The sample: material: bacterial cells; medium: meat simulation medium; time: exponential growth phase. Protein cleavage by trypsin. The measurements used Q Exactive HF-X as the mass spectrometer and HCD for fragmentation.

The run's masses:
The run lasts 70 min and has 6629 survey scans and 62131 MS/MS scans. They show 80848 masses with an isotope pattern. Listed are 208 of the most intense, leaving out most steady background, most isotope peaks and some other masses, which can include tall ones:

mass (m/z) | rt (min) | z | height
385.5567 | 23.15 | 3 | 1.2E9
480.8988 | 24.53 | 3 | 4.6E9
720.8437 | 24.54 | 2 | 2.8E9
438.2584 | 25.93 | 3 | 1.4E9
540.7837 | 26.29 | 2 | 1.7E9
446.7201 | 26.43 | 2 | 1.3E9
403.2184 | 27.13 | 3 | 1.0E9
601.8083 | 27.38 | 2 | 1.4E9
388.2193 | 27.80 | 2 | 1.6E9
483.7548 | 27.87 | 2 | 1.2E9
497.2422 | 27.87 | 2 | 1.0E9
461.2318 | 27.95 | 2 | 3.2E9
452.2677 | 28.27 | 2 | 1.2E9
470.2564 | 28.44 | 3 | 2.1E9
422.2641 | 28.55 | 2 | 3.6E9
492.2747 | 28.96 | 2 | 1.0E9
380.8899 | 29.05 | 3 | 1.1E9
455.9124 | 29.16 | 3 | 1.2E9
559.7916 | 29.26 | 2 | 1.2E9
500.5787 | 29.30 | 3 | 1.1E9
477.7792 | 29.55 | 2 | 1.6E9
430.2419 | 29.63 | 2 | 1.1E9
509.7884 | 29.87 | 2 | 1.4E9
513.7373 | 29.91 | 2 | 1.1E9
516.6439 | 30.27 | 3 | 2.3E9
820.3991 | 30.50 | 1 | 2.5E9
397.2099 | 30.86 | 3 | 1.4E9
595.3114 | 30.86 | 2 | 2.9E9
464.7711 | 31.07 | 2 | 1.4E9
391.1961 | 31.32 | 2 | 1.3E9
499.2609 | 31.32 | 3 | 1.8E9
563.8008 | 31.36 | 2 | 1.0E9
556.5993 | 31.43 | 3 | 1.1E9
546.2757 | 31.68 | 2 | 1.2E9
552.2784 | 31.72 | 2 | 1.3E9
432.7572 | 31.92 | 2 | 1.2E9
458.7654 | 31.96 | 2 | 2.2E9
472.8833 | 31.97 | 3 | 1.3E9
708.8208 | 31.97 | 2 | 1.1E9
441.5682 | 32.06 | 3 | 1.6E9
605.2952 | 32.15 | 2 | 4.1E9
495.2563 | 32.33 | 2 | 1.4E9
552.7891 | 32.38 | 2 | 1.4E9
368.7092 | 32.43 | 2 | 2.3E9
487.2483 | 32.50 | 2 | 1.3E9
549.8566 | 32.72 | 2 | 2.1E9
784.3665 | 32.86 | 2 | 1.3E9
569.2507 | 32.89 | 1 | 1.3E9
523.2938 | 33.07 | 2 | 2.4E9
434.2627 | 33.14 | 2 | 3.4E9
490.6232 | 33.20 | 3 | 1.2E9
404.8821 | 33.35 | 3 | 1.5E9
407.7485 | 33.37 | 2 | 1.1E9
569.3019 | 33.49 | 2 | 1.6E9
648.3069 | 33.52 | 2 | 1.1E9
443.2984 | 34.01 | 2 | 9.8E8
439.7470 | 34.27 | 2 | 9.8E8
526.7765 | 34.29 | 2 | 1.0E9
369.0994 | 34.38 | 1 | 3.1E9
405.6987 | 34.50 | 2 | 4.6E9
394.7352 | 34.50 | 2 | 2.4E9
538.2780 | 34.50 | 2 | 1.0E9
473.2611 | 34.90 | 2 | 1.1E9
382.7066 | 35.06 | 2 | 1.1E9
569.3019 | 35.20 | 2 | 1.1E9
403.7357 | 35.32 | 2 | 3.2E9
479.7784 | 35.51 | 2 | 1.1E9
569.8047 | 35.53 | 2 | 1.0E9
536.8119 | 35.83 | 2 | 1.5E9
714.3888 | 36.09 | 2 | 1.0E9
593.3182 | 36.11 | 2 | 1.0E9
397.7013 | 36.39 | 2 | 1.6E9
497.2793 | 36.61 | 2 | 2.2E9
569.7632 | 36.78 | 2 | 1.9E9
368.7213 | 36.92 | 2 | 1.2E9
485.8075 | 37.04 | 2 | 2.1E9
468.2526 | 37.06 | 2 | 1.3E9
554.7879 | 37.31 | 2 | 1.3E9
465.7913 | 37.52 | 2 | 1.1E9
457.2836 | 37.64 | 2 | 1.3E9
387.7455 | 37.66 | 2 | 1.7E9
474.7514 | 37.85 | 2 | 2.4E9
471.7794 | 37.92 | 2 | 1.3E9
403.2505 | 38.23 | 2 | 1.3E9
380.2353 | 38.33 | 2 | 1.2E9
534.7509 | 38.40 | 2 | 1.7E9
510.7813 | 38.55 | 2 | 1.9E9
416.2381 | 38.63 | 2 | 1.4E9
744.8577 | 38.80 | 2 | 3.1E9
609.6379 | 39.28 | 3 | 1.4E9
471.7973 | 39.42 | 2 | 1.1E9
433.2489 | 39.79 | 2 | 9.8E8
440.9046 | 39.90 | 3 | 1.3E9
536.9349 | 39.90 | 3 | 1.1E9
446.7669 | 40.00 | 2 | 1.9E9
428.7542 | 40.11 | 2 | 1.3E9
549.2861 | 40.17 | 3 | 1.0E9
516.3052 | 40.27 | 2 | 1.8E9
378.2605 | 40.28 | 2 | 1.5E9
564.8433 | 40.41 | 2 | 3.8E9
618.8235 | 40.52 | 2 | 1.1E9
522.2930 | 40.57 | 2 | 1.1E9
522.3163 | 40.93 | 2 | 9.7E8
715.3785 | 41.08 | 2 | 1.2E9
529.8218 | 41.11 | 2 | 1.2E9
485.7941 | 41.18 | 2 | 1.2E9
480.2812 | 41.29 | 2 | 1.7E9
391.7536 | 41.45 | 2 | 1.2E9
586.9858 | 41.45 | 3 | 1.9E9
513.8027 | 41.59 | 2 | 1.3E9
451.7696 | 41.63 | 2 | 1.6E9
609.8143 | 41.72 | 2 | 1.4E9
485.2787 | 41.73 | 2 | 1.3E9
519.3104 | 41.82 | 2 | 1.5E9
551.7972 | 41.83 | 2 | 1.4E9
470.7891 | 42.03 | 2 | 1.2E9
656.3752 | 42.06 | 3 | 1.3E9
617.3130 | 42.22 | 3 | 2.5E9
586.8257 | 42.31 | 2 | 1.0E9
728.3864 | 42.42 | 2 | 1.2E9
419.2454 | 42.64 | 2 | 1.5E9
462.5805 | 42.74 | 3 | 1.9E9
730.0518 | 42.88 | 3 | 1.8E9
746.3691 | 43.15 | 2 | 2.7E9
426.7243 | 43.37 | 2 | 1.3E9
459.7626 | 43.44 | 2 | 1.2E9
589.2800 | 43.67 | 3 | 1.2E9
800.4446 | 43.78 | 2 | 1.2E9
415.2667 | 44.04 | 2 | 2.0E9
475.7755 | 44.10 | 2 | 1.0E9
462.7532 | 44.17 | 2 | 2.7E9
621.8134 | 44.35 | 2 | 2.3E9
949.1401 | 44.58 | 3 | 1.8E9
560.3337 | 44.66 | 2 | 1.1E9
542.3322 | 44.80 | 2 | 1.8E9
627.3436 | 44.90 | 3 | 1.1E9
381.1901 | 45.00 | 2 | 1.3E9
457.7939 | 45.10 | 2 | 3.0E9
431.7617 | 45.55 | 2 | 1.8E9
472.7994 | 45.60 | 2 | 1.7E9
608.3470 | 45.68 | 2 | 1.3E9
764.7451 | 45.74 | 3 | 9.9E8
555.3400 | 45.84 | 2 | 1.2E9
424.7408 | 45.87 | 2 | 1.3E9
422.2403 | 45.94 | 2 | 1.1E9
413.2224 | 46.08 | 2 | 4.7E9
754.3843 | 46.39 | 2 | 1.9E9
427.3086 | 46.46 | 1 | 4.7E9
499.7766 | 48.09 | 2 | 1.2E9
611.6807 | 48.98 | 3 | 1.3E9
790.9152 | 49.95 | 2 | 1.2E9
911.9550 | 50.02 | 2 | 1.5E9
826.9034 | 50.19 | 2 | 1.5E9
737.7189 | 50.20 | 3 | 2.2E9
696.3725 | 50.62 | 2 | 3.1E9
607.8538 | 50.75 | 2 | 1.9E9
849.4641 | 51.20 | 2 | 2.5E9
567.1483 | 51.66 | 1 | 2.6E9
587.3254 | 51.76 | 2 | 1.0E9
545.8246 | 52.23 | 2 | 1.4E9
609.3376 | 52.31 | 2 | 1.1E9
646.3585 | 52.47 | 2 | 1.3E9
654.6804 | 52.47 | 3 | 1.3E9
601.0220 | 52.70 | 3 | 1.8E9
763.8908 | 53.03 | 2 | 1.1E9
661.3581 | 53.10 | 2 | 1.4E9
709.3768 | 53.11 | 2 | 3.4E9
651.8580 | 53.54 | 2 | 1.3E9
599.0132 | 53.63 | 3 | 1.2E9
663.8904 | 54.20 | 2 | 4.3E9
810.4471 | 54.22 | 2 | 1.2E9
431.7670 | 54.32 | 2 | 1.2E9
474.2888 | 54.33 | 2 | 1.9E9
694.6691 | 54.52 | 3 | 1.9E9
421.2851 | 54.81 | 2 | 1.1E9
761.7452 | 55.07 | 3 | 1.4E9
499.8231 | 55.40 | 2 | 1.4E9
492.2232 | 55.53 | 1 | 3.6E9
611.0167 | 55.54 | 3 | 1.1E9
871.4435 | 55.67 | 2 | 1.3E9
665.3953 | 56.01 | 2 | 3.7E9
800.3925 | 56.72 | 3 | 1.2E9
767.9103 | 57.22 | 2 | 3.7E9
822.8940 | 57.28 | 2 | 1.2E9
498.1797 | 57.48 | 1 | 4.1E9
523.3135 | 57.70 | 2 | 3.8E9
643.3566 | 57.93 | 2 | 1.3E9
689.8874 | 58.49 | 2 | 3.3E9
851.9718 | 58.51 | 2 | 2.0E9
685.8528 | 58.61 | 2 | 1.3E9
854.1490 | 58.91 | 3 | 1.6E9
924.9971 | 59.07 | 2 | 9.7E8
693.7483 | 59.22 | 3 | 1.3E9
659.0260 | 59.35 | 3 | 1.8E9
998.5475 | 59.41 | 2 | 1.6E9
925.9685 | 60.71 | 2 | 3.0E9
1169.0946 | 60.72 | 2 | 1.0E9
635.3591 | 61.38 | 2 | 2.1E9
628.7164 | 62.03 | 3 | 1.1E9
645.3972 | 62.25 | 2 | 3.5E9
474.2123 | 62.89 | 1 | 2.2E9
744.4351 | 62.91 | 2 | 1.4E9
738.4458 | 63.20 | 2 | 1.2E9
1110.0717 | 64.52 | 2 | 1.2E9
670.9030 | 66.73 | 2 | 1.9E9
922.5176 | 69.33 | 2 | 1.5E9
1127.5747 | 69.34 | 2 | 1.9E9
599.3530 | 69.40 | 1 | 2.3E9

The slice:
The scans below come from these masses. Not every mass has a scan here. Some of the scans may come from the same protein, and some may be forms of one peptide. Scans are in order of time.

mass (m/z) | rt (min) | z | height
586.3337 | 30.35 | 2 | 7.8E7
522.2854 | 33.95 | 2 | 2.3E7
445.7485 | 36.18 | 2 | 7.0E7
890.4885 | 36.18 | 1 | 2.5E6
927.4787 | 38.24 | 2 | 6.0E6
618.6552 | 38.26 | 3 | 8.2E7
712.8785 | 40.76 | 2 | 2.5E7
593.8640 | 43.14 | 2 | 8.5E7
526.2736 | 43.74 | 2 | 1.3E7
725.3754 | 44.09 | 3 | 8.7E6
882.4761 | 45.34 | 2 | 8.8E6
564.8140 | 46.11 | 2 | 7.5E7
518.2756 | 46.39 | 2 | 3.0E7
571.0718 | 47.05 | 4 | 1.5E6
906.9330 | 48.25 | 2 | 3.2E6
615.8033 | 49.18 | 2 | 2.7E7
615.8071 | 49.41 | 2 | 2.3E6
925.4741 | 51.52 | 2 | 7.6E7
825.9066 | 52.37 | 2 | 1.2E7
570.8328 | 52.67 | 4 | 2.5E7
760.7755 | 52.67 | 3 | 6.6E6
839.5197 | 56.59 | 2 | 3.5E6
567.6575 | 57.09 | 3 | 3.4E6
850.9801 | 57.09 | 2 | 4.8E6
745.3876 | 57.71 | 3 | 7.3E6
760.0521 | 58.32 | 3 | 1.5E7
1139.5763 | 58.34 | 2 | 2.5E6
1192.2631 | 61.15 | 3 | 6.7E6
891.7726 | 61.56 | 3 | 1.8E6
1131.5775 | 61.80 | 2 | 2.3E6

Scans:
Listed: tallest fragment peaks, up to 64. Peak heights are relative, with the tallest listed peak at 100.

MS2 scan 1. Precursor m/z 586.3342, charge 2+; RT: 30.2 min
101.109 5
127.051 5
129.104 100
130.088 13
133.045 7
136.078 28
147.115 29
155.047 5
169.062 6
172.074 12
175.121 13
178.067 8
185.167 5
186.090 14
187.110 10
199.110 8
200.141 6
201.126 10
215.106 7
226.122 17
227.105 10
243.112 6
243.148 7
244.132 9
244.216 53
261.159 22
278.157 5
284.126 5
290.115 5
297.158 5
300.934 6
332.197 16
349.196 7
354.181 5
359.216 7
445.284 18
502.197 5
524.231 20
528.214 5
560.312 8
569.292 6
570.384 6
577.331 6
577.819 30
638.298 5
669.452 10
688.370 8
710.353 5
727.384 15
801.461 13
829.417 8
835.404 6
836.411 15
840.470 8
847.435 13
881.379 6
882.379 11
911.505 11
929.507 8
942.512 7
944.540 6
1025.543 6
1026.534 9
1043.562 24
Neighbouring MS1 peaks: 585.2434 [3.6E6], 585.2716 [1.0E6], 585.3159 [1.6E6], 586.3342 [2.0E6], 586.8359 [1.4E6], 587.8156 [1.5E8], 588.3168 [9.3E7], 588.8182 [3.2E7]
Assignment: KNQLQDIANK
Match confidence: 0.99
From: Peptidase T (pepT, A0AAW9K0S3)
Peaks accounted for:
129.104 y1-H2O
577.819 prec-NH3 2+
147.115 y1
1043.562 y9
261.159 y2
445.284 y4
226.122 b2-NH3
332.197 y3
727.384 b6
801.461 y7
130.088 y1-NH3
911.505 b8
244.132 y2-NH3
1026.534 y9-NH3
560.312 y5
840.470 b7
688.370 y6
243.148 b2
577.331 prec-H2O 2+
1025.543 b9
710.353 b6-NH3
354.181 b3-NH3
101.109 a1

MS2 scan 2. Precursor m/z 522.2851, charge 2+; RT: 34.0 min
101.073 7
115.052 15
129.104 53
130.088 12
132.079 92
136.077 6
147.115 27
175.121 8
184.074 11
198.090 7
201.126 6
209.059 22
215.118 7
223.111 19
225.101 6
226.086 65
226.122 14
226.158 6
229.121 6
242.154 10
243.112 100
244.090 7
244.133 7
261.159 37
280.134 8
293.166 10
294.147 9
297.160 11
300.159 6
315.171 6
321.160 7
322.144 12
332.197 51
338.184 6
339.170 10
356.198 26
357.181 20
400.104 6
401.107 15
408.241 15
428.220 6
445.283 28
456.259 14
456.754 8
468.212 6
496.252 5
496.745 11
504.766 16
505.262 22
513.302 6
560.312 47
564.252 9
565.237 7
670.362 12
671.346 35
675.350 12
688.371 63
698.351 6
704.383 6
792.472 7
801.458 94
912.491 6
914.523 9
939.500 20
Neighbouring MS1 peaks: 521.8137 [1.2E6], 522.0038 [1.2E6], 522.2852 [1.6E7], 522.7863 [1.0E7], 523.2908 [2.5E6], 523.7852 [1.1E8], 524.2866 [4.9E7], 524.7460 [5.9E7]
Relative to scan 1, the neutral mass is about 128.10 Da lighter. Shared peaks include that scan's y1, y2, y3, y4, y5, y6 and y7.
Assignment: NQLQDIANK
Match confidence: 0.99
From: Peptidase T (pepT, A0AAW9K0S3)
Peaks accounted for:
243.112 b2
801.458 y7
226.086 b2-NH3
688.371 y6
129.104 y1-H2O
332.197 y3
560.312 y5
261.159 y2
671.346 y6-NH3
445.283 y4
147.115 y1
356.198 b3
357.181 int LQD
456.259 y8-H2O 2+
130.088 y1-NH3
670.362 y6-H2O
339.170 b3-NH3
242.154 int QL
456.754 y8-NH3 2+
101.073 imm. Q
215.118 a2
244.133 y2-NH3
428.220 int QDIA
229.121 int DI
300.159 int DIA
201.126 int DI-CO
225.101 b2-H2O
338.184 b3-H2O
912.491 y8-NH3
315.171 y3-NH3

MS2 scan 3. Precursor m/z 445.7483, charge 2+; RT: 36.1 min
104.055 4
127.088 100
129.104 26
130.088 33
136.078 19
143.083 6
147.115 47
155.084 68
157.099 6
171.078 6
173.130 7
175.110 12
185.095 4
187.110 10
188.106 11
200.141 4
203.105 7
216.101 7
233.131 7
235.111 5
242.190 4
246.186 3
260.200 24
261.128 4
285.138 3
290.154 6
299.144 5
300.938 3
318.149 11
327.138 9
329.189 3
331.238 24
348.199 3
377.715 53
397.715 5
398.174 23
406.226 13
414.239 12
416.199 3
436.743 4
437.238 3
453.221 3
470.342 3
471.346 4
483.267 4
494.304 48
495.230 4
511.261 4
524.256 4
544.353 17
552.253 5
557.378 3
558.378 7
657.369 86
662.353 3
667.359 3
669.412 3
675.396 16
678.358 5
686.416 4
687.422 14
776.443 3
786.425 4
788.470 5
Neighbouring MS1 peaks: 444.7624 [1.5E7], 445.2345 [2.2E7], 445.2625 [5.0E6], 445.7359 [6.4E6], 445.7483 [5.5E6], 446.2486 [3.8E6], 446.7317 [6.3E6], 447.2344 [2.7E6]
Assignment: NTMVNALK
Match confidence: 0.99
From: Peptidase T (pepT, A0AAW9K0S3)
Peaks accounted for:
147.115 y1
130.088 y1-NH3
129.104 y1-H2O
260.200 y2
331.238 y3
544.353 y5
675.396 y6
188.106 a2
216.101 b2
242.190 y2-H2O
104.055 imm. M
436.743 prec-H2O 2+
416.199 int MVNA
437.238 prec-NH3 2+
776.443 y7

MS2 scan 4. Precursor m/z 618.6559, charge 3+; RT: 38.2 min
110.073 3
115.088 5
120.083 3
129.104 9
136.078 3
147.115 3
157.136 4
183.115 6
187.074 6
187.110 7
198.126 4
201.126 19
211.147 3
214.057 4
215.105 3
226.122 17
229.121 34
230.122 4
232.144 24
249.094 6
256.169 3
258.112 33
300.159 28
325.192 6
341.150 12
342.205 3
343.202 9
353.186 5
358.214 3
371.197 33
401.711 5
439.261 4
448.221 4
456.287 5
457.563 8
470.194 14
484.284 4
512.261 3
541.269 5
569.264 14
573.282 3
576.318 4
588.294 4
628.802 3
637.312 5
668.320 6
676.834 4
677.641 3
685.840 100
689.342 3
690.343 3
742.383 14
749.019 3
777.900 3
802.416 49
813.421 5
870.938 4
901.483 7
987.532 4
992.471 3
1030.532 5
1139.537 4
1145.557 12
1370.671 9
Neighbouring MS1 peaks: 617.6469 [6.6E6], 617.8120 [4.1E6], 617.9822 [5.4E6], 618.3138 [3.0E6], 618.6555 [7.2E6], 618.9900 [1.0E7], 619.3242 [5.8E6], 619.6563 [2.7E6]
Assignment: IDAALPQDEVPEKTDGR
Match confidence: 0.99
From: Peptidase T (pepT, A0AAW9K0S3)
Peaks accounted for:
685.840 y12 2+
802.416 y7
229.121 b2
371.197 b4
258.112 int DAA
300.159 b3
232.144 y2
201.126 a2
226.122 int PQ
470.194 int PQDE
742.383 y13 2+
569.264 int PQDEV
341.150 int PQD
1145.557 y10
1370.671 y12
343.202 a4
901.483 y8
187.074 int DA
813.421 y15 2+
1030.532 y9
637.312 y11 2+
456.287 a5
401.711 y7 2+
353.186 y6 2+
448.221 y4
870.938 y16 2+
484.284 b5
576.318 y5
198.126 int PQ-CO
676.834 y12-H2O 2+
256.169 int AAL
777.900 y14 2+
573.282 y10 2+
211.147 int LP
628.802 y11-NH3 2+

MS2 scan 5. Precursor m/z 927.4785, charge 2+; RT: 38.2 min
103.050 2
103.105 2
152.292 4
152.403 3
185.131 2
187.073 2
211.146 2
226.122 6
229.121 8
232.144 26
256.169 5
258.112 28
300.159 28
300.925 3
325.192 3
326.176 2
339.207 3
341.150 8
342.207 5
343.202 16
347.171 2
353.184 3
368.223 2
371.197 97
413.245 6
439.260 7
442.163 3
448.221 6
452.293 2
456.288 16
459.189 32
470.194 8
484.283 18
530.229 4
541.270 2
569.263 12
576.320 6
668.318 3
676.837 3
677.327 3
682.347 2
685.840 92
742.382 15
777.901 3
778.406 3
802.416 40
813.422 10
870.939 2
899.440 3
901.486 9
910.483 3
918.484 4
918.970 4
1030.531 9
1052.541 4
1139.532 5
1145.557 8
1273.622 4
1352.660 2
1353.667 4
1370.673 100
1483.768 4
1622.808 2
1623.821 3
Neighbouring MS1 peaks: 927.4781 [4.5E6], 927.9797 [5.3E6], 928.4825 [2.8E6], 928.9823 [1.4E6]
Same neutral mass as scan 4, in a different charge state and at about the same time. Shared peaks include that scan's y9, y10, y12, y12 2+, y13 2+, y14 2+, y15 2+ and y16 2+.
Assignment: IDAALPQDEVPEKTDGR
Match confidence: 0.99
From: Peptidase T (pepT, A0AAW9K0S3)
Peaks accounted for:
1370.673 y12
371.197 b4
685.840 y12 2+
802.416 y7
300.159 b3
258.112 int DAA
232.144 y2
484.283 b5
343.202 a4
456.288 a5
742.382 y13 2+
569.263 int PQDEV
813.422 y15 2+
901.486 y8
1030.531 y9
229.121 b2
470.194 int PQDE
1145.557 y10
341.150 int PQD
448.221 y4
576.320 y5
226.122 int PQ
256.169 int AAL
1273.622 y11
1052.541 b10
1483.768 y13
918.970 prec-NH3 2+
1353.667 y12-H2O isotope
339.207 int LPQ
353.184 b4-H2O
778.406 y14 2+ isotope
1623.821 b15 isotope
677.327 y12-NH3 2+
676.837 y12-H2O 2+
777.901 y14 2+
347.171 y3
1352.660 y12-H2O
1622.808 b15
185.131 int AL
211.146 int LP
326.176 int EVP
870.939 y16 2+
187.073 int DA

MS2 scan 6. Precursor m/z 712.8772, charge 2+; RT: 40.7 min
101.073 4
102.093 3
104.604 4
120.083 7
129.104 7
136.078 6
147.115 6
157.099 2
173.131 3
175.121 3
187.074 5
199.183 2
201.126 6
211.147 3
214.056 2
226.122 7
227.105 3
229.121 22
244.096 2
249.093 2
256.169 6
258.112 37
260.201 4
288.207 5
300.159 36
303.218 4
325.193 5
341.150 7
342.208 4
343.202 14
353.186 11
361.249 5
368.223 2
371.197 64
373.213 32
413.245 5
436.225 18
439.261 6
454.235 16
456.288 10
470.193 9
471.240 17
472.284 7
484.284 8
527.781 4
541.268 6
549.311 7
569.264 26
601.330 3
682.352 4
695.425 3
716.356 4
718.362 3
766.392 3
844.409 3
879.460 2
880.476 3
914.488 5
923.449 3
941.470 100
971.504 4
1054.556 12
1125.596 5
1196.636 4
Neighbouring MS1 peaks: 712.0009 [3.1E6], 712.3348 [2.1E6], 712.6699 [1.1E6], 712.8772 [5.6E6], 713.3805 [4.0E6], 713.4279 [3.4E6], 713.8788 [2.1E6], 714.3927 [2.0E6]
Against scan 5, this peptide measures about 429.20 Da lighter. Recurring here: that scan's b2, b3, b4 and b5. Moved by the same mass: that scan's y5 to 147.115 (y1 here), y7 to 373.213 (y3 here), y8 to 472.284 (y4 here), y9 to 601.330 (y5 here), y10 to 716.356 (y6 here).
Assignment: IDAALPQDEVPEK
Match confidence: 0.99
From: Peptidase T (pepT, A0AAW9K0S3)
Peaks accounted for:
941.470 y8
371.197 b4
258.112 int DAA
300.159 b3
373.213 y3
569.264 int PQDEV
229.121 b2
471.240 y8 2+
454.235 int LPQD
343.202 a4
1054.556 y9
353.186 b4-H2O
456.288 a5
470.193 int PQDE
484.284 b5
129.104 y1-H2O
226.122 int PQ
341.150 int PQD
472.284 y4
147.115 y1
256.169 int AAL
201.126 a2
1125.596 y10
187.074 int DA
716.356 y6
527.781 y9 2+
1196.636 y11
101.073 imm. Q
601.330 y5
211.147 int LP
844.409 y7
227.105 int PE
244.096 int QD

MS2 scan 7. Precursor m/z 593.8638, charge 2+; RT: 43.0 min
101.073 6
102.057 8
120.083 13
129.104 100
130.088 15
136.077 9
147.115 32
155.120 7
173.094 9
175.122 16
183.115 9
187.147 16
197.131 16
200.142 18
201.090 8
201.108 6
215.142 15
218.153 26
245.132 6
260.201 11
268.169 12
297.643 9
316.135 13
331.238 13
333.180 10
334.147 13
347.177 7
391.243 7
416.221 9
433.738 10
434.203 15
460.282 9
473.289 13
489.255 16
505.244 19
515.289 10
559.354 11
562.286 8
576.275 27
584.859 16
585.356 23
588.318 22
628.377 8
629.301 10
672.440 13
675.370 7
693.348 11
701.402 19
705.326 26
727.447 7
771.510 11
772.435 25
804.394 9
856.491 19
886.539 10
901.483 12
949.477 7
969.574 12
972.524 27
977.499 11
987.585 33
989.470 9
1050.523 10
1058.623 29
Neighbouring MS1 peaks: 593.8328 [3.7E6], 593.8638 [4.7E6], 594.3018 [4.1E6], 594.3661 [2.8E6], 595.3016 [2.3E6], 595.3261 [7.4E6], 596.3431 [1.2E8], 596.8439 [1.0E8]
Assignment: KATDVIVEIAK
Match confidence: 0.99
From: Peptidase T (pepT, A0AAW9K0S3)
Peaks accounted for:
129.104 y1-H2O
987.585 y9
147.115 y1
1058.623 y10
218.153 y2
585.356 prec-NH3 2+
856.491 b8
200.142 b2
584.859 prec-H2O 2+
130.088 y1-NH3
331.238 y3
672.440 y6
969.574 b9
771.510 y7
559.354 y5
886.539 y8
515.289 b5
416.221 b4
183.115 b2-NH3
460.282 y4
102.057 imm. E
628.377 b6
727.447 b7
Another precursor seems to contribute: LTAEAIDAGGIR (2+, m/z 593.83): y1 175.122, b2 215.142, y5 473.289, y6 588.318, y7 701.402, y9 901.483, y10 972.524

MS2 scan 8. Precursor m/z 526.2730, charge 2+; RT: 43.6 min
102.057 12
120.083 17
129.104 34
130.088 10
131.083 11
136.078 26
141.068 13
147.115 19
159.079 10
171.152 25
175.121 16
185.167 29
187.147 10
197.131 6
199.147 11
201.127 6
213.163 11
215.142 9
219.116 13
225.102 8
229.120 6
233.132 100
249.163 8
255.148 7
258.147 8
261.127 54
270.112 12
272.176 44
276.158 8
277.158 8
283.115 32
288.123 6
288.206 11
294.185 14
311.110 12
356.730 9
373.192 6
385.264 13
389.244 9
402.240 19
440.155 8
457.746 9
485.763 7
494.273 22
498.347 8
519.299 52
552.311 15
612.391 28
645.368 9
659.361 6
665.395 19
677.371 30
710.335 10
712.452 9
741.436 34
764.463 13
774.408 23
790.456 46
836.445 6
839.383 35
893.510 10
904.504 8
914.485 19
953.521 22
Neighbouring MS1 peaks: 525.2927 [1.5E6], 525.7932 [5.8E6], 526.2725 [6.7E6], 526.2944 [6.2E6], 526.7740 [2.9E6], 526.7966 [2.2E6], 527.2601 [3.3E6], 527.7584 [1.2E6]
Assignment: M[+15.9949]YENLIPR
Match confidence: 0.99
From: Peptidase T (pepT, A0AAW9K0S3)
Peaks accounted for:
272.176 y2
741.436 y6
283.115 a2
612.391 y5
136.078 imm. Y
494.273 prec-CH4SO 2+
175.121 y1
385.264 y3
311.110 b2
102.057 imm. E
904.504 y7
440.155 b3
498.347 y4
255.148 y2-NH3

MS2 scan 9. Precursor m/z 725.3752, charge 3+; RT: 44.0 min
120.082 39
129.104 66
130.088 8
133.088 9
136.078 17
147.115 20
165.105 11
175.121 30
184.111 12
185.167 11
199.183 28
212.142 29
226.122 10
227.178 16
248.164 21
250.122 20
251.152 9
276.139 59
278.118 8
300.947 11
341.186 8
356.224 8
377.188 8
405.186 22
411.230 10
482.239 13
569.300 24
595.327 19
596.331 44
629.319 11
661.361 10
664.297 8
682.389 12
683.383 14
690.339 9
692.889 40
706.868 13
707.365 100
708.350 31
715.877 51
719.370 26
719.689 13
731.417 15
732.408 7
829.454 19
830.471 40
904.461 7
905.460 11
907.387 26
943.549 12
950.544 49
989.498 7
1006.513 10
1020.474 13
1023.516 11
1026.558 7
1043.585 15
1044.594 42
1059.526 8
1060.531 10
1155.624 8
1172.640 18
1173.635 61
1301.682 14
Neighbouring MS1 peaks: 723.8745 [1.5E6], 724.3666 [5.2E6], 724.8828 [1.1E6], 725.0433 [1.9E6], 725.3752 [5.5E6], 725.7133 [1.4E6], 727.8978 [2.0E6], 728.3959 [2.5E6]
Assignment: KNQLQDIANKINEESGSER as its M+1 isotope
Match confidence: 0.45
Could also be: KNQLQDIAN[+0.9840]KINEESGSER (0.05)
The extra dalton could be deamidation or an isotope peak.
From: Peptidase T (pepT, A0AAW9K0S3), if the peptide is right
Peaks accounted for, assuming the first:
596.331 b5-NH3 isotope
175.121 y1
907.387 y8
719.370 prec-NH3 3+
595.327 b5-NH3
1020.474 y9
226.122 b2-NH3
664.297 y6

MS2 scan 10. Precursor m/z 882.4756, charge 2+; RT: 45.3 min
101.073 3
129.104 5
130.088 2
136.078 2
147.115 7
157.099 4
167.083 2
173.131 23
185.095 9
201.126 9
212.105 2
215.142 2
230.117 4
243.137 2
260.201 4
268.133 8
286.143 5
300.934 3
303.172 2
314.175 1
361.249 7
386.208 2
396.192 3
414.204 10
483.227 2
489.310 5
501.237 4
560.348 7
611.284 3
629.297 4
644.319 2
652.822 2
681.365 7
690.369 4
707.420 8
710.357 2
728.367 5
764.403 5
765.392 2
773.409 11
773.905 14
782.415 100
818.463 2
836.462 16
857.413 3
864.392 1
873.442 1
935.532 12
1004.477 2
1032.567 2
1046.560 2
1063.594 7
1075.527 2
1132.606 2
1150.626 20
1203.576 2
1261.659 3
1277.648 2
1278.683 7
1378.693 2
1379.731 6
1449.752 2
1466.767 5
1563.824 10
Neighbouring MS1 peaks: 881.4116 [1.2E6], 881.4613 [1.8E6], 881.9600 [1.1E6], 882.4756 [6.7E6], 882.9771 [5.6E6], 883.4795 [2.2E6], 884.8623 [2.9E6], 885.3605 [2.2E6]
Assignment: TVPSTQSQVEFAQTLK
Match confidence: 0.99
From: Peptidase T (pepT, A0AAW9K0S3)
Peaks accounted for:
782.415 y14 2+
173.131 a2
1150.626 y10
836.462 y7
773.905 y14-NH3 2+
935.532 y8
773.409 y14-H2O 2+
1563.824 y14
414.204 int PSTQ
201.126 b2
185.095 int PS
707.420 y6
268.133 int PST-H2O
560.348 y5
1063.594 y9
361.249 y3
147.115 y1
1278.683 y11
681.365 y12-H2O 2+
1379.731 y12
489.310 y4
286.143 int PST
129.104 y1-H2O
1466.767 y13
690.369 y12 2+
157.099 int PS-CO
629.297 int PSTQSQ
260.201 y2
501.237 int PSTQS
230.117 int TQ
1261.659 y11-NH3
101.073 imm. Q
167.083 int PS-H2O
215.142 int TL
130.088 y1-NH3
212.105 int TQ-H2O
1449.752 y13-NH3
1046.560 y9-NH3
1132.606 y10-H2O

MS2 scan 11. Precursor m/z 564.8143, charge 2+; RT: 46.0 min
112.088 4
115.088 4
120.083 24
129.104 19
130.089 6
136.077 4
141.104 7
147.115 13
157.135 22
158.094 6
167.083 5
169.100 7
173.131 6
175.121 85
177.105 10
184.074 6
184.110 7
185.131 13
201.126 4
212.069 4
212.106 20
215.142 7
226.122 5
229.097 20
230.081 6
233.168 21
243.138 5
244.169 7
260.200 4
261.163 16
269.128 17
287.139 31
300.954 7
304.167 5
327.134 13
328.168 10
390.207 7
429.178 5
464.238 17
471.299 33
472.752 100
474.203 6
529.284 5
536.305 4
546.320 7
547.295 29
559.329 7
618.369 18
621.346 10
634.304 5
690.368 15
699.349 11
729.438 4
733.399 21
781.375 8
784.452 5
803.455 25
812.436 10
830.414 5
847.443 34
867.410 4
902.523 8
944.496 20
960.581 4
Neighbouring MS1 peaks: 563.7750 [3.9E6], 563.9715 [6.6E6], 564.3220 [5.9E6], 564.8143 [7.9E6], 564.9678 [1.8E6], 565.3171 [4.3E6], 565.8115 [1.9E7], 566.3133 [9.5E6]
Assignment: LAPNDFPNLK
Match confidence: 0.99
From: Peptidase T (pepT, A0AAW9K0S3)
Peaks accounted for:
472.752 y8 2+
847.443 y7
471.299 y4
120.083 imm. F
157.135 a2
733.399 y6
944.496 y8
129.104 y1-H2O
618.369 y5
464.238 y8-NH3 2+
327.134 int PND
147.115 y1
185.131 b2
474.203 int PNDF
130.089 y1-NH3
830.414 y7-NH3
260.200 y2

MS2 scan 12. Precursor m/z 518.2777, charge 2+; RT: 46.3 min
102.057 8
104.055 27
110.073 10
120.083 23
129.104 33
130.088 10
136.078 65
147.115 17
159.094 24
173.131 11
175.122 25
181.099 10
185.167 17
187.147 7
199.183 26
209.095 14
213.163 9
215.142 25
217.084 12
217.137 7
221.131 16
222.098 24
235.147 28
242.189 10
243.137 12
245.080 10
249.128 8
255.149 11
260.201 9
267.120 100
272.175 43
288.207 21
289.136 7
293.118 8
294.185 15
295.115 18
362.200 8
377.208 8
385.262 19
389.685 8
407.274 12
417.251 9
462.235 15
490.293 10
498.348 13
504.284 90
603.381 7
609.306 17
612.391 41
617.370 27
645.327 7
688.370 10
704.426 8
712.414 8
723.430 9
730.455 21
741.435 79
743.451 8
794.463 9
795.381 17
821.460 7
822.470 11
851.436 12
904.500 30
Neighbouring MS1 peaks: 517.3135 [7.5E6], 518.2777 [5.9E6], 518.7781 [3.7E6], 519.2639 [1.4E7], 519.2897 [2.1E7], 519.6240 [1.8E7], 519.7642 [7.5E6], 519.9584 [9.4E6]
Compared with scan 8, the neutral mass is about 15.99 Da lighter. Recurring here: scan 8's y1, y2, y3, y4, y5, y6 and y7. Moved by the same mass: scan 8's b2 to 295.115.
Assignment: MYENLIPR
Match confidence: 0.99
From: Peptidase T (pepT, A0AAW9K0S3)
Peaks accounted for:
267.120 a2
741.435 y6
136.078 imm. Y
272.175 y2
612.391 y5
904.500 y7
104.055 imm. M
175.122 y1
385.262 y3
295.115 b2
498.348 y4
255.149 y2-NH3
723.430 y6-H2O
102.057 imm. E

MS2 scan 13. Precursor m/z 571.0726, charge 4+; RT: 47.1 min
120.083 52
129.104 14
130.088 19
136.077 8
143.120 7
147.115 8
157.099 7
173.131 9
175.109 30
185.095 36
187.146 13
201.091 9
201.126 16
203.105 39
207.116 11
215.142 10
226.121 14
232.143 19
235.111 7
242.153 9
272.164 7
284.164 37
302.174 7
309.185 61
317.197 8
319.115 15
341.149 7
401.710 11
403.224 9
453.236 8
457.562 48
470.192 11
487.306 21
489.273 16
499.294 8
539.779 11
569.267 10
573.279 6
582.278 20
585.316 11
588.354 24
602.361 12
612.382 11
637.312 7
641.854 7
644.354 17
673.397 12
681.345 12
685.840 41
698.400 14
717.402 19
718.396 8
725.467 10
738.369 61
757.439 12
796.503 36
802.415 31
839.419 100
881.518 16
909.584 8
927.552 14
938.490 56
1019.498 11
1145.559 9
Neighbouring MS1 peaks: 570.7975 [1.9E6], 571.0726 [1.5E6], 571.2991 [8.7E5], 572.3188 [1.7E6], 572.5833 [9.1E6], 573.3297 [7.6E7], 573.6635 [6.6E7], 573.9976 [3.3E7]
Assignment: LALKIDAALPQDEVPEKTDGR as its M+2 isotope
Match confidence: 0.90
From: Peptidase T (pepT, A0AAW9K0S3)
Peaks accounted for:
457.562 y12 3+
685.840 y12 2+
796.503 b8
802.415 y7
232.143 y2
401.710 y7 2+
725.467 b7
1145.559 y10
909.584 b9
637.312 y11 2+
573.279 y10 2+

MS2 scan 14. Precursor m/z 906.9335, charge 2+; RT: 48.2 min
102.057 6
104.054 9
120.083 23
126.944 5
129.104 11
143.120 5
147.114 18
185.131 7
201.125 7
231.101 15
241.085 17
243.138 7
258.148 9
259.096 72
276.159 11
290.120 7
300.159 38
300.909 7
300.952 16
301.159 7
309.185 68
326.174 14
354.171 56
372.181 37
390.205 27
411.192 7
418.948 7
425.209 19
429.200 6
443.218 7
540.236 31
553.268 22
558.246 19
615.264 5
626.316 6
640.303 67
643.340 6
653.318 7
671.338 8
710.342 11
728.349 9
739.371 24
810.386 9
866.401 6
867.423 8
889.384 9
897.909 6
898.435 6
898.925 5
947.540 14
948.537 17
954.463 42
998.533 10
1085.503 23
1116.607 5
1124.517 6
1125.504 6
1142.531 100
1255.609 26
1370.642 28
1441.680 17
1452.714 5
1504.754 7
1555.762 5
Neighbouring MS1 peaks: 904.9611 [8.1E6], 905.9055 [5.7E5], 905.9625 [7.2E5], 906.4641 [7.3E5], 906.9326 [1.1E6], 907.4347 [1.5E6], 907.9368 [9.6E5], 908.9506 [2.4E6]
Assignment: EELADLGMSQVSYNEK
Match confidence: 0.99
From: Peptidase T (pepT, A0AAW9K0S3)
Peaks accounted for:
1142.531 y10
259.096 b2
640.303 y5
354.171 b3-H2O
954.463 y8
300.159 int LAD
372.181 b3
540.236 b5-H2O
1370.642 y12
390.205 y3
1255.609 y11
739.371 y6
1085.503 y9
553.268 y4
558.246 b5
425.209 b4-H2O
147.114 y1
1441.680 y13
241.085 b2-H2O
231.101 a2
710.342 b7-H2O
129.104 y1-H2O
276.159 y2
728.349 b7
258.148 y2-H2O
104.054 imm. M
671.338 b6
867.423 y7
243.138 int EL
443.218 b4
653.318 b6-H2O
185.131 int LA
1125.504 y10-NH3
429.200 int ELAD
1124.517 y10-H2O
102.057 a1
643.340 a6

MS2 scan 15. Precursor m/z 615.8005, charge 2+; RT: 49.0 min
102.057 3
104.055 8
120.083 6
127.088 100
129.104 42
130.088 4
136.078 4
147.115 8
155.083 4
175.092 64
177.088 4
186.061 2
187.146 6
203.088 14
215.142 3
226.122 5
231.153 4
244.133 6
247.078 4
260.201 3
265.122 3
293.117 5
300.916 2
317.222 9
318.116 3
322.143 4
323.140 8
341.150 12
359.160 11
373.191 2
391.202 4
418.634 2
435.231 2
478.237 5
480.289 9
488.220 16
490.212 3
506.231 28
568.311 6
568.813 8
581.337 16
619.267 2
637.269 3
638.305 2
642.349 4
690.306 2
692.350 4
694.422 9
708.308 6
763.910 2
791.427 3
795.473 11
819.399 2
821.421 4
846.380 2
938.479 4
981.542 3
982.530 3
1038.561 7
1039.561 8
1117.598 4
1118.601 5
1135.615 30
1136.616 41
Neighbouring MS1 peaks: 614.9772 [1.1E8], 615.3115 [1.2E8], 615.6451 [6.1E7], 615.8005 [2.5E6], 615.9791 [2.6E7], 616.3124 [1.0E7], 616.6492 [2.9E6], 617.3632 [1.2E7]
Assignment: unidentified

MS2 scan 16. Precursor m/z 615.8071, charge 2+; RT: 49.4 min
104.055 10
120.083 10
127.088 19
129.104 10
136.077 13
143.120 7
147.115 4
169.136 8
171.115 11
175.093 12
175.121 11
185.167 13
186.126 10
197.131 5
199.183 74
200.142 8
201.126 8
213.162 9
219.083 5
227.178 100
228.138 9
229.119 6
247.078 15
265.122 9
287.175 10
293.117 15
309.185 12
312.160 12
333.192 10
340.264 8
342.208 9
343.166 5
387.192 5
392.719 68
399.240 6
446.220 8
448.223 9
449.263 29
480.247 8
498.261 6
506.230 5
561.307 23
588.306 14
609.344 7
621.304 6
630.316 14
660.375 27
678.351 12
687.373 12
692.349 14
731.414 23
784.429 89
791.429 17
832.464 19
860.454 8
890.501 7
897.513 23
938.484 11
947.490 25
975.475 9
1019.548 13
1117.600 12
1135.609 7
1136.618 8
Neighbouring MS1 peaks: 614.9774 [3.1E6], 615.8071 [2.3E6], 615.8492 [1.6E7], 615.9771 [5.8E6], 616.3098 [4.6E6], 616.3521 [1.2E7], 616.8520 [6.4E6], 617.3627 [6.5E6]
Assignment: YEFVAVESMR
Match confidence: 0.65
From: Peptidase T (pepT, A0AAW9K0S3), if the peptide is right
Peaks accounted for:
791.429 y7
293.117 b2
692.349 y6
136.077 imm. Y
175.121 y1
938.484 y8
104.055 imm. M
120.083 imm. F
265.122 a2
621.304 y5

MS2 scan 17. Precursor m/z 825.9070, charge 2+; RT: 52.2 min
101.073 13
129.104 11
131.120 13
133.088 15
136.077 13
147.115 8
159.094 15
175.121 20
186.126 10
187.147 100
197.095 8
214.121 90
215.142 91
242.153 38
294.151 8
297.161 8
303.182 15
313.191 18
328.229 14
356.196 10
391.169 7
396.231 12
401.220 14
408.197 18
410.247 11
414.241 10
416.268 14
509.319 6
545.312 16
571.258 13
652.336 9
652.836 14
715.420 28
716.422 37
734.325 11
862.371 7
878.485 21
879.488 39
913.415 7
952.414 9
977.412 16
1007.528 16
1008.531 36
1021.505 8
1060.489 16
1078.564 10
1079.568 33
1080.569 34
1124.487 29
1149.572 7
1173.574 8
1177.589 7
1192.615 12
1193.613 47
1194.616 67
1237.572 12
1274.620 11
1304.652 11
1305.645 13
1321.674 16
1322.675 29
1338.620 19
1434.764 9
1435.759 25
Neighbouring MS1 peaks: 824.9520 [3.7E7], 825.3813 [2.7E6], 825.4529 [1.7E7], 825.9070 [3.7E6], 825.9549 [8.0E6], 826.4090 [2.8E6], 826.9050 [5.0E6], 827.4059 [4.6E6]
Assignment: VNVTLFDQYYNM[+15.9949]K
Match confidence: 0.99
From: Peptidase T (pepT, A0AAW9K0S3)
Peaks accounted for:
214.121 b2
1124.487 y8
1338.620 y10
408.197 y3
313.191 b3
1060.489 y8-CH4SO
977.412 y7
136.077 imm. Y
101.073 imm. Q
571.258 y4
1237.572 y9
396.231 b4-H2O
734.325 y5
129.104 y1-H2O
1274.620 y10-CH4SO
414.241 b4
186.126 a2
197.095 b2-NH3
1173.574 y9-CH4SO
294.151 y2
147.115 y1
913.415 y7-CH4SO
391.169 y3-NH3
509.319 b5-H2O
Another precursor seems to contribute: TILQNAEYGLEIQR (2+, m/z 824.45): y1 175.121, b2 215.142, y2 303.182, b3 328.229, y3 416.268, y4 545.312, y6 715.420, y7 878.485, y8 1007.528, y9 1078.564, y10 1192.615

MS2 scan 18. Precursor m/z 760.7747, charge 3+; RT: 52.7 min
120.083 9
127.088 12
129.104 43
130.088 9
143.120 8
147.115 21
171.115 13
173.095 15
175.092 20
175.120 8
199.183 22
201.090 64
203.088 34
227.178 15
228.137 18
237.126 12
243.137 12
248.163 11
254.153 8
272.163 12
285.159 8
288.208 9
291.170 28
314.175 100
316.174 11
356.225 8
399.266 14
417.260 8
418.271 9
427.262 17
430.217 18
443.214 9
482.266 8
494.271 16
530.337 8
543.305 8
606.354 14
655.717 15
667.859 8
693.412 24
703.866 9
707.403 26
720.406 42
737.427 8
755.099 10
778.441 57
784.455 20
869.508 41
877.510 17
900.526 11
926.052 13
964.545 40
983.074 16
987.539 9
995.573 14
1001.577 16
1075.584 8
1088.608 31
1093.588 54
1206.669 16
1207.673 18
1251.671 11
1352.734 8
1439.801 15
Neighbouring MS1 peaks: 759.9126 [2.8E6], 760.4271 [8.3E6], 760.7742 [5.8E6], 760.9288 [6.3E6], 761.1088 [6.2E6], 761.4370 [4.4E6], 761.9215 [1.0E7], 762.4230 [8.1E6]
Assignment: AMINLGIKPIIEPIRGGTDGSK
Match confidence: 0.90
From: Peptidase T (pepT, A0AAW9K0S3)
Peaks accounted for:
129.104 y1-H2O
720.406 y14 2+
869.508 y17 2+
203.088 b2
291.170 y3
693.412 y20 3+
147.115 y1
784.455 y15 2+
175.092 a2
430.217 b4
983.074 y19 2+
494.271 y10 2+
1439.801 y14
655.717 y19 3+
995.573 b19 2+
926.052 y18 2+
316.174 b3
755.099 prec-NH3 3+
130.088 y1-NH3
987.539 y10
356.225 int IIE
543.305 b5
285.159 int NLG
Another precursor seems to contribute: AELIESVATSTGLTK (2+, m/z 760.42): b2 201.090, y2 248.163, b3 314.175, y4 418.271, b4 427.262, y6 606.354, y7 707.403, y8 778.441, y9 877.510, y10 964.545, y11 1093.588, y12 1206.669

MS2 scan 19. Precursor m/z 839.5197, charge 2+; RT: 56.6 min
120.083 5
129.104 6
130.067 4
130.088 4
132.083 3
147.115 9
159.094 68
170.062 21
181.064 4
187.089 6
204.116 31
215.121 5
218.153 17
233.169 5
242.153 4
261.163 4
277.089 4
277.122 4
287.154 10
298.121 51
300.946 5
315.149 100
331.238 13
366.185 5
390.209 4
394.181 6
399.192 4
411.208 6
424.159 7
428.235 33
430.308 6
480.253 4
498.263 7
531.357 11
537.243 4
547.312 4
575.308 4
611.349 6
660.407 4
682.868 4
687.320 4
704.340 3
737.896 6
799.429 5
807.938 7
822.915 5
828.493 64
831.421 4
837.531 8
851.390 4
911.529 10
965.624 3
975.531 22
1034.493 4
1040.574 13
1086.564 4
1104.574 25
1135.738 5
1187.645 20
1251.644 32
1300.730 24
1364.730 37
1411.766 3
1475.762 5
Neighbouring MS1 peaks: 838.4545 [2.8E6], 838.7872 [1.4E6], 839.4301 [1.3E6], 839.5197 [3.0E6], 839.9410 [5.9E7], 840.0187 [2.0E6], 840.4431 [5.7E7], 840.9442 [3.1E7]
Assignment: AMINLGIKPIIEPIR
Match confidence: 0.60
From: Peptidase T (pepT, A0AAW9K0S3), if the peptide is right
Peaks accounted for:
837.531 y7
1135.738 y10
965.624 y8

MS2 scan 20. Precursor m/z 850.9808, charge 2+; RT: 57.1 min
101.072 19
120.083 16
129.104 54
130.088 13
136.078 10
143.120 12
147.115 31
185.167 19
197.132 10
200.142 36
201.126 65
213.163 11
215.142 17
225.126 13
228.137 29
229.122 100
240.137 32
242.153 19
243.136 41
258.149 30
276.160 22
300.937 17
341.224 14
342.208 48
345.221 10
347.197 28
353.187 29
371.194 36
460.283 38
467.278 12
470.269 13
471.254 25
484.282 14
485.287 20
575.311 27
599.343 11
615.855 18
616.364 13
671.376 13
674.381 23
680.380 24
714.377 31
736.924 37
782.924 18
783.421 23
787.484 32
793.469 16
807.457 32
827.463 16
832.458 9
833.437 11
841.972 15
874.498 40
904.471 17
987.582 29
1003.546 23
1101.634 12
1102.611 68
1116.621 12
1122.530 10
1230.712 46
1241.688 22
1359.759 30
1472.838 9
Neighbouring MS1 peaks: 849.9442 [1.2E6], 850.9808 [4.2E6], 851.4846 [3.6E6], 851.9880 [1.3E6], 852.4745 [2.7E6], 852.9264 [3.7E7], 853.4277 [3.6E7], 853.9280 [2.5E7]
Assignment: DIIEKDLSIVDLAEK
Match confidence: 0.99
From: Peptidase T (pepT, A0AAW9K0S3)
Peaks accounted for:
229.122 b2
1102.611 y10
201.126 a2
129.104 y1-H2O
342.208 b3
1230.712 y11
243.136 int IE
874.498 y8
460.283 y4
736.924 y13 2+
147.115 y1
714.377 b6
1359.759 y12
258.149 y2-H2O
987.582 y9
347.197 y3
575.311 y5
471.254 b4
680.380 y12 2+
674.381 y6
1241.688 b11
276.160 y2
485.287 y9-H2O 2+
185.167 int IV-CO
615.855 y11 2+
215.142 int IE-CO
793.469 y14 2+
827.463 b7
841.972 prec-H2O 2+
225.126 int IE-H2O
130.088 y1-NH3
671.376 y12-H2O 2+
213.163 int IV
599.343 b5
1472.838 y13

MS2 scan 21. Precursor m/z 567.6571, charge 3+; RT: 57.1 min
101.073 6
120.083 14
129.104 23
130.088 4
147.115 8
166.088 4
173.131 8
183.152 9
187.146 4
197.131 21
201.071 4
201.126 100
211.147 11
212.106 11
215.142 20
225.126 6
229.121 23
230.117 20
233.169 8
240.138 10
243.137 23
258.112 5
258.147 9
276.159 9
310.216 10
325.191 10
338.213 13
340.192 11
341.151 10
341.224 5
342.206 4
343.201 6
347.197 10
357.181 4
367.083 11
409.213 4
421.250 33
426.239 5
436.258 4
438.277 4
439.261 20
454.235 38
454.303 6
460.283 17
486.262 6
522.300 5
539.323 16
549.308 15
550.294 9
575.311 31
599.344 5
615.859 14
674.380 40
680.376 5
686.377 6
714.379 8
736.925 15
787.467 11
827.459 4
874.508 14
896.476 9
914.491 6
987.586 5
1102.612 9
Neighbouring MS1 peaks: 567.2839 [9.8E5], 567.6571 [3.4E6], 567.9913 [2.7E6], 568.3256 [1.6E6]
The same neutral mass as scan 20, in a different charge state and at about the same time. Recurring here: that scan's y5, y6, y8, y9, y10, y11 2+, y12 2+ and y13 2+.
Assignment: DIIEKDLSIVDLAEK
Match confidence: 0.99
From: Peptidase T (pepT, A0AAW9K0S3)
Peaks accounted for:
201.126 a2
674.380 y6
575.311 y5
129.104 y1-H2O
243.137 int IE
229.121 b2
215.142 int IE-CO
460.283 y4
736.925 y13 2+
874.508 y8
615.859 y11 2+
787.467 y7
347.197 y3
258.147 y2-H2O
276.159 y2
1102.612 y10
896.476 b8-H2O
714.379 b6
147.115 y1
914.491 b8
686.377 a6
486.262 int IEKD
225.126 int IE-H2O
680.376 y12 2+
599.344 b5
987.586 y9
342.206 b3
130.088 y1-NH3
827.459 b7

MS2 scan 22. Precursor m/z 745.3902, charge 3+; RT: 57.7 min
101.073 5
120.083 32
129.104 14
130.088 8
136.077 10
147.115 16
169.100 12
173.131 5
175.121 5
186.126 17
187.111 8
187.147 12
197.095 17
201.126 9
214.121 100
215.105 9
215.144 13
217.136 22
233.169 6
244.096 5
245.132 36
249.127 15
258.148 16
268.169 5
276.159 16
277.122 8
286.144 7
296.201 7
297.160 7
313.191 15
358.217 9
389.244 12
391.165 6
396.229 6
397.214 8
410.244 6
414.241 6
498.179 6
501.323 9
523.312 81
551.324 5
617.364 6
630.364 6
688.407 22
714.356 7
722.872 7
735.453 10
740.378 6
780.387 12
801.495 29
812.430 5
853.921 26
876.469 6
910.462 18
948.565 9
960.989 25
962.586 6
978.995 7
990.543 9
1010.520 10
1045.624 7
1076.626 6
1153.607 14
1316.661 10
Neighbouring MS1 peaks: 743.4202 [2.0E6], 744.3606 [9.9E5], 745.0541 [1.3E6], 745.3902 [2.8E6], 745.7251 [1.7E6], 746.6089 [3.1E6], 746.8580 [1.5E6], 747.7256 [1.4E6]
Assignment: VNVTLFDQYYNMKDIIEK as its M+1 isotope
Match confidence: 0.99
From: Peptidase T (pepT, A0AAW9K0S3)
Peaks accounted for:
214.121 b2
120.083 imm. F
853.921 y13 2+
960.989 y15 2+
910.462 y14 2+
186.126 a2
197.095 b2-NH3
258.148 y2-H2O
147.115 y1
276.159 y2
313.191 b3
1153.607 y9
129.104 y1-H2O
215.144 int TL
187.147 int TL-CO
780.387 y12 2+
389.244 y3
1010.520 y16 2+
136.077 imm. Y
201.126 int VT
990.543 y8
397.214 b4-NH3
130.088 y1-NH3
722.872 y11 2+
714.356 y11-NH3 2+
617.364 y5
391.165 int FDQ
396.229 b4-H2O
414.241 b4
101.073 imm. Q
244.096 int DQ
173.131 int VT-CO

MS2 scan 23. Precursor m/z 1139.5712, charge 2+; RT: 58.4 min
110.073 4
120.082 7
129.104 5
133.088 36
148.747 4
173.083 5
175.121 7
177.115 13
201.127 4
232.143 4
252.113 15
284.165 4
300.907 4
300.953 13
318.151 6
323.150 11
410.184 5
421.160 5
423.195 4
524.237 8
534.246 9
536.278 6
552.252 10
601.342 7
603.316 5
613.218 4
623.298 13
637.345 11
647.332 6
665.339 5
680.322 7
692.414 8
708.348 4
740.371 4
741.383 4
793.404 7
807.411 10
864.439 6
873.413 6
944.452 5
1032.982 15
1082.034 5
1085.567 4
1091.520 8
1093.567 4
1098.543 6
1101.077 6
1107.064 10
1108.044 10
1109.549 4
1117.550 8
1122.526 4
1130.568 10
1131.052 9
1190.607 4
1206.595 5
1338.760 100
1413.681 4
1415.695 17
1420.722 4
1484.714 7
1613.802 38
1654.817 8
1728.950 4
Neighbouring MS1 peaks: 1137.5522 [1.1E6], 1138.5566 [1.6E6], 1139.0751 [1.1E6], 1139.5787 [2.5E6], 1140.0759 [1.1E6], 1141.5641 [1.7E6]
Assignment: LSFM[+15.9949]GLPTPNIFAGGENFHGR
Match confidence: 0.90
From: Peptidase T (pepT, A0AAW9K0S3)
Peaks accounted for:
1613.802 y15
1415.695 y13
637.345 a6
807.411 y15 2+
552.252 b5
1130.568 prec-H2O 2+
1131.052 prec-NH3 2+
534.246 b5-H2O
1091.520 y10
601.342 b6-CH4SO
120.082 imm. F
175.121 y1
647.332 b6-H2O
873.413 y8
318.151 int M[+15.9949]GL
665.339 b6
944.452 y9
201.127 b2
110.073 imm. H
708.348 y13 2+
232.143 y2

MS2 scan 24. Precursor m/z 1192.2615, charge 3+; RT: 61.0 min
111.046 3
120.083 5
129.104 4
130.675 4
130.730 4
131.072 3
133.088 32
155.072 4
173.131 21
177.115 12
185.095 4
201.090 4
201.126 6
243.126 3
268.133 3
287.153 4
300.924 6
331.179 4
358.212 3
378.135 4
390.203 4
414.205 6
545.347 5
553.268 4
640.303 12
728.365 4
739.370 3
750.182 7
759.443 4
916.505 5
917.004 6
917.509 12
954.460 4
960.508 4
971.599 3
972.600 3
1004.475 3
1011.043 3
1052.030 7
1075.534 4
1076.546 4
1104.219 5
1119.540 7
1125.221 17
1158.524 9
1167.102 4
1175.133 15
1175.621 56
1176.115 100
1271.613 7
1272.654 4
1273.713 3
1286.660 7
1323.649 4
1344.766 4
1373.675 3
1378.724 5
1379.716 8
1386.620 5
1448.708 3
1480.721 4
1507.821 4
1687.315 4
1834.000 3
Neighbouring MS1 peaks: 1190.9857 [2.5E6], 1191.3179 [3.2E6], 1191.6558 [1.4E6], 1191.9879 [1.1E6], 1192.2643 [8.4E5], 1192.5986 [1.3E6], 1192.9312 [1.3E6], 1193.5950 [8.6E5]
Assignment: TVPSTQSQVEFAQTLKEELADLGM[+15.9949]SQVSYNEK as its M+1 isotope
Match confidence: 0.85
From: Peptidase T (pepT, A0AAW9K0S3)
Peaks accounted for:
173.131 a2
1125.221 y30 3+
640.303 y5
1158.524 y10
1271.613 y11
201.126 b2
120.083 imm. F
390.203 y3
129.104 y1-H2O
954.460 y8
1687.315 y30 2+
1480.721 y26 2+
1323.649 y23 2+
553.268 y4
268.133 y4-H2O 2+
739.370 y6

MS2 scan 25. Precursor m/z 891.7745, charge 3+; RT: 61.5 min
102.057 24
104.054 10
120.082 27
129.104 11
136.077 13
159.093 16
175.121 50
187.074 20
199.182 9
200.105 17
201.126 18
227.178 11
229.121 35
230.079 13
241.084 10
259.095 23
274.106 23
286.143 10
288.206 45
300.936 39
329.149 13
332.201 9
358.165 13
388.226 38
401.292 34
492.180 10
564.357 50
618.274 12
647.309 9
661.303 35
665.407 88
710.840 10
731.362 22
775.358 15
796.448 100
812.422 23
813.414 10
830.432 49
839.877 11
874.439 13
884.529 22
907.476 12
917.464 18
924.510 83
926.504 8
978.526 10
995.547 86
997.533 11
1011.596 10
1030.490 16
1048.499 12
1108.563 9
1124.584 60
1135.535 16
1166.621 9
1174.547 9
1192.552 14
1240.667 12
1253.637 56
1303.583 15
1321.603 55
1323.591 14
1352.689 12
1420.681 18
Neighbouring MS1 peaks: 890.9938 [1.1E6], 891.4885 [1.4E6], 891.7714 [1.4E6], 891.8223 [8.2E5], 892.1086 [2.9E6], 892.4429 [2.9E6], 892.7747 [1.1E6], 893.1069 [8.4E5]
Assignment: EGFFHLVSMSGEVEEAQMTYIIR
Match confidence: 0.99
From: Peptidase T (pepT, A0AAW9K0S3)
Peaks accounted for:
796.448 y6
665.407 y5
995.547 y8
924.510 y7
1124.584 y9
1253.637 y10
1321.603 b12
564.357 y4
175.121 y1
830.432 b7
288.206 y2
661.303 b12 2+
229.121 int EV
401.292 y3
120.082 imm. F
102.057 a1
274.106 int SGE
259.095 int EE
812.422 b7-H2O
731.362 b6
187.074 b2
917.464 b8
1420.681 b13
201.126 int EV-CO
200.105 int AQ
1030.490 b9-H2O
1135.535 b10
1303.583 b12-H2O
775.358 b14 2+
1192.552 b11
358.165 int EVE
329.149 int EAQ
136.077 imm. Y
1352.689 y11
1048.499 b9
907.476 y7-NH3
618.274 b5
227.178 int II
839.877 b15 2+
104.054 imm. M
710.840 b13 2+
813.414 y14 2+
241.084 int EE-H2O
978.526 y8-NH3
286.143 int GEV
1174.547 b11-H2O
199.182 int II-CO

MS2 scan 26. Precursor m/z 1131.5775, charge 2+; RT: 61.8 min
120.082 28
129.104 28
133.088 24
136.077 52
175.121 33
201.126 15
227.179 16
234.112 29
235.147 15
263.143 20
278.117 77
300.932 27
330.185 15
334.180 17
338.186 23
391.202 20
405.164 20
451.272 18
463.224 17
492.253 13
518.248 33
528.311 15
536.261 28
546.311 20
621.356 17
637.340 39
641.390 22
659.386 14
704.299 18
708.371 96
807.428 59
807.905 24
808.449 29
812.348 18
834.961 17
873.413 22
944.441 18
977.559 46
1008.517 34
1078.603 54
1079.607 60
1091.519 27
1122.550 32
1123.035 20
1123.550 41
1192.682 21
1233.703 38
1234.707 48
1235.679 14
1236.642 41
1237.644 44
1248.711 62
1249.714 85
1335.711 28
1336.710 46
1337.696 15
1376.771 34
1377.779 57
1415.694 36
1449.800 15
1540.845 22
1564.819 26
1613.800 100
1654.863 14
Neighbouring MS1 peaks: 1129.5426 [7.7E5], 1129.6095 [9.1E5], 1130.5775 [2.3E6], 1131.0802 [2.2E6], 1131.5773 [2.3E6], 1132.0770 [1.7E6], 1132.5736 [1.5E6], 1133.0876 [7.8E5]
Relative to scan 23, this peptide measures about 15.99 Da lighter. The peaks in common include that scan's b2, y1, y8, y9, y10, y13 and y15. Shifted by that mass: scan 23's b5 to 536.261.
Assignment: LSFMGLPTPNIFAGGENFHGR
Match confidence: 0.90
From: Peptidase T (pepT, A0AAW9K0S3)
Peaks accounted for:
1613.800 y15
1415.694 y13
175.121 y1
518.248 b5-H2O
120.082 imm. F
536.261 b5
1091.519 y10
873.413 y8
944.441 y9
201.126 b2
330.185 b3-H2O
Another precursor seems to contribute: YNLTDNYQGLTGLVAGELYR (2+, m/z 1130.57): b2 278.117, y2 338.186, b3 391.202, y3 451.272, b4 492.253, y5 637.340, y9 977.559, y10 1078.603, y12 1248.711, y13 1376.771

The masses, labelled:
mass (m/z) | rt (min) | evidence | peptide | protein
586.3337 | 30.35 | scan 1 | KNQLQDIANK | pepT
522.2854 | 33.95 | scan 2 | NQLQDIANK | pepT
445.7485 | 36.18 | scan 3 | NTMVNALK | pepT
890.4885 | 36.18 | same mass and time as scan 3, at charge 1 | NTMVNALK | pepT
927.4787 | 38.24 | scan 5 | IDAALPQDEVPEKTDGR | pepT
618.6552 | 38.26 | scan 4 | IDAALPQDEVPEKTDGR | pepT
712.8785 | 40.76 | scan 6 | IDAALPQDEVPEK | pepT
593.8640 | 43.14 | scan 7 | KATDVIVEIAK | pepT
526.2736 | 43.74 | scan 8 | M[+15.9949]YENLIPR | pepT
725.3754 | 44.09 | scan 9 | KNQLQDIANKINEESGSER as its M+1 isotope (only a guess) | pepT, if the peptide is right
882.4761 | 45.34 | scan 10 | TVPSTQSQVEFAQTLK | pepT
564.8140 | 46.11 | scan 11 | LAPNDFPNLK | pepT
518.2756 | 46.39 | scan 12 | MYENLIPR | pepT
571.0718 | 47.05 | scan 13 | LALKIDAALPQDEVPEKTDGR as its M+2 isotope | pepT
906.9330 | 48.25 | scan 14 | EELADLGMSQVSYNEK | pepT
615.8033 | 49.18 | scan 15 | unknown | -
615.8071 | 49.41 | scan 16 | YEFVAVESMR (uncertain) | pepT, if the peptide is right
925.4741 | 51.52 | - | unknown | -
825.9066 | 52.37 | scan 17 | VNVTLFDQYYNM[+15.9949]K | pepT
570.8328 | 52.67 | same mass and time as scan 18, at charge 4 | AMINLGIKPIIEPIRGGTDGSK | pepT
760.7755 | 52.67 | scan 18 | AMINLGIKPIIEPIRGGTDGSK | pepT
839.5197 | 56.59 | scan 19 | AMINLGIKPIIEPIR (uncertain) | pepT, if the peptide is right
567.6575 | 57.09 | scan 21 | DIIEKDLSIVDLAEK | pepT
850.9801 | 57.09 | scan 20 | DIIEKDLSIVDLAEK | pepT
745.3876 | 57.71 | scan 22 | VNVTLFDQYYNMKDIIEK as its M+1 isotope | pepT
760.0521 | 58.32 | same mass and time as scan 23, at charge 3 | LSFM[+15.9949]GLPTPNIFAGGENFHGR | pepT
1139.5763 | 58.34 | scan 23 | LSFM[+15.9949]GLPTPNIFAGGENFHGR | pepT
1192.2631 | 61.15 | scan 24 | TVPSTQSQVEFAQTLKEELADLGM[+15.9949]SQVSYNEK as its M+1 isotope | pepT
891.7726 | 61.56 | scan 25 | EGFFHLVSMSGEVEEAQMTYIIR | pepT
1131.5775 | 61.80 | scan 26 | LSFMGLPTPNIFAGGENFHGR | pepT

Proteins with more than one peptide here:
- Scans 1, 2, 3, 4, 5, 6, 7, 8, 10, 11, 12, 13, 14, 17, 18, 20, 21, 22, 23, 24, 25 and 26: 18 peptides of Peptidase T (pepT, A0AAW9K0S3). These scans cover residues 1-8, 25-56, 114-123, 232-283, 294-303, 313-383 and 394-404 of its 409 residues. Scans 9, 16 and 19 may belong here too.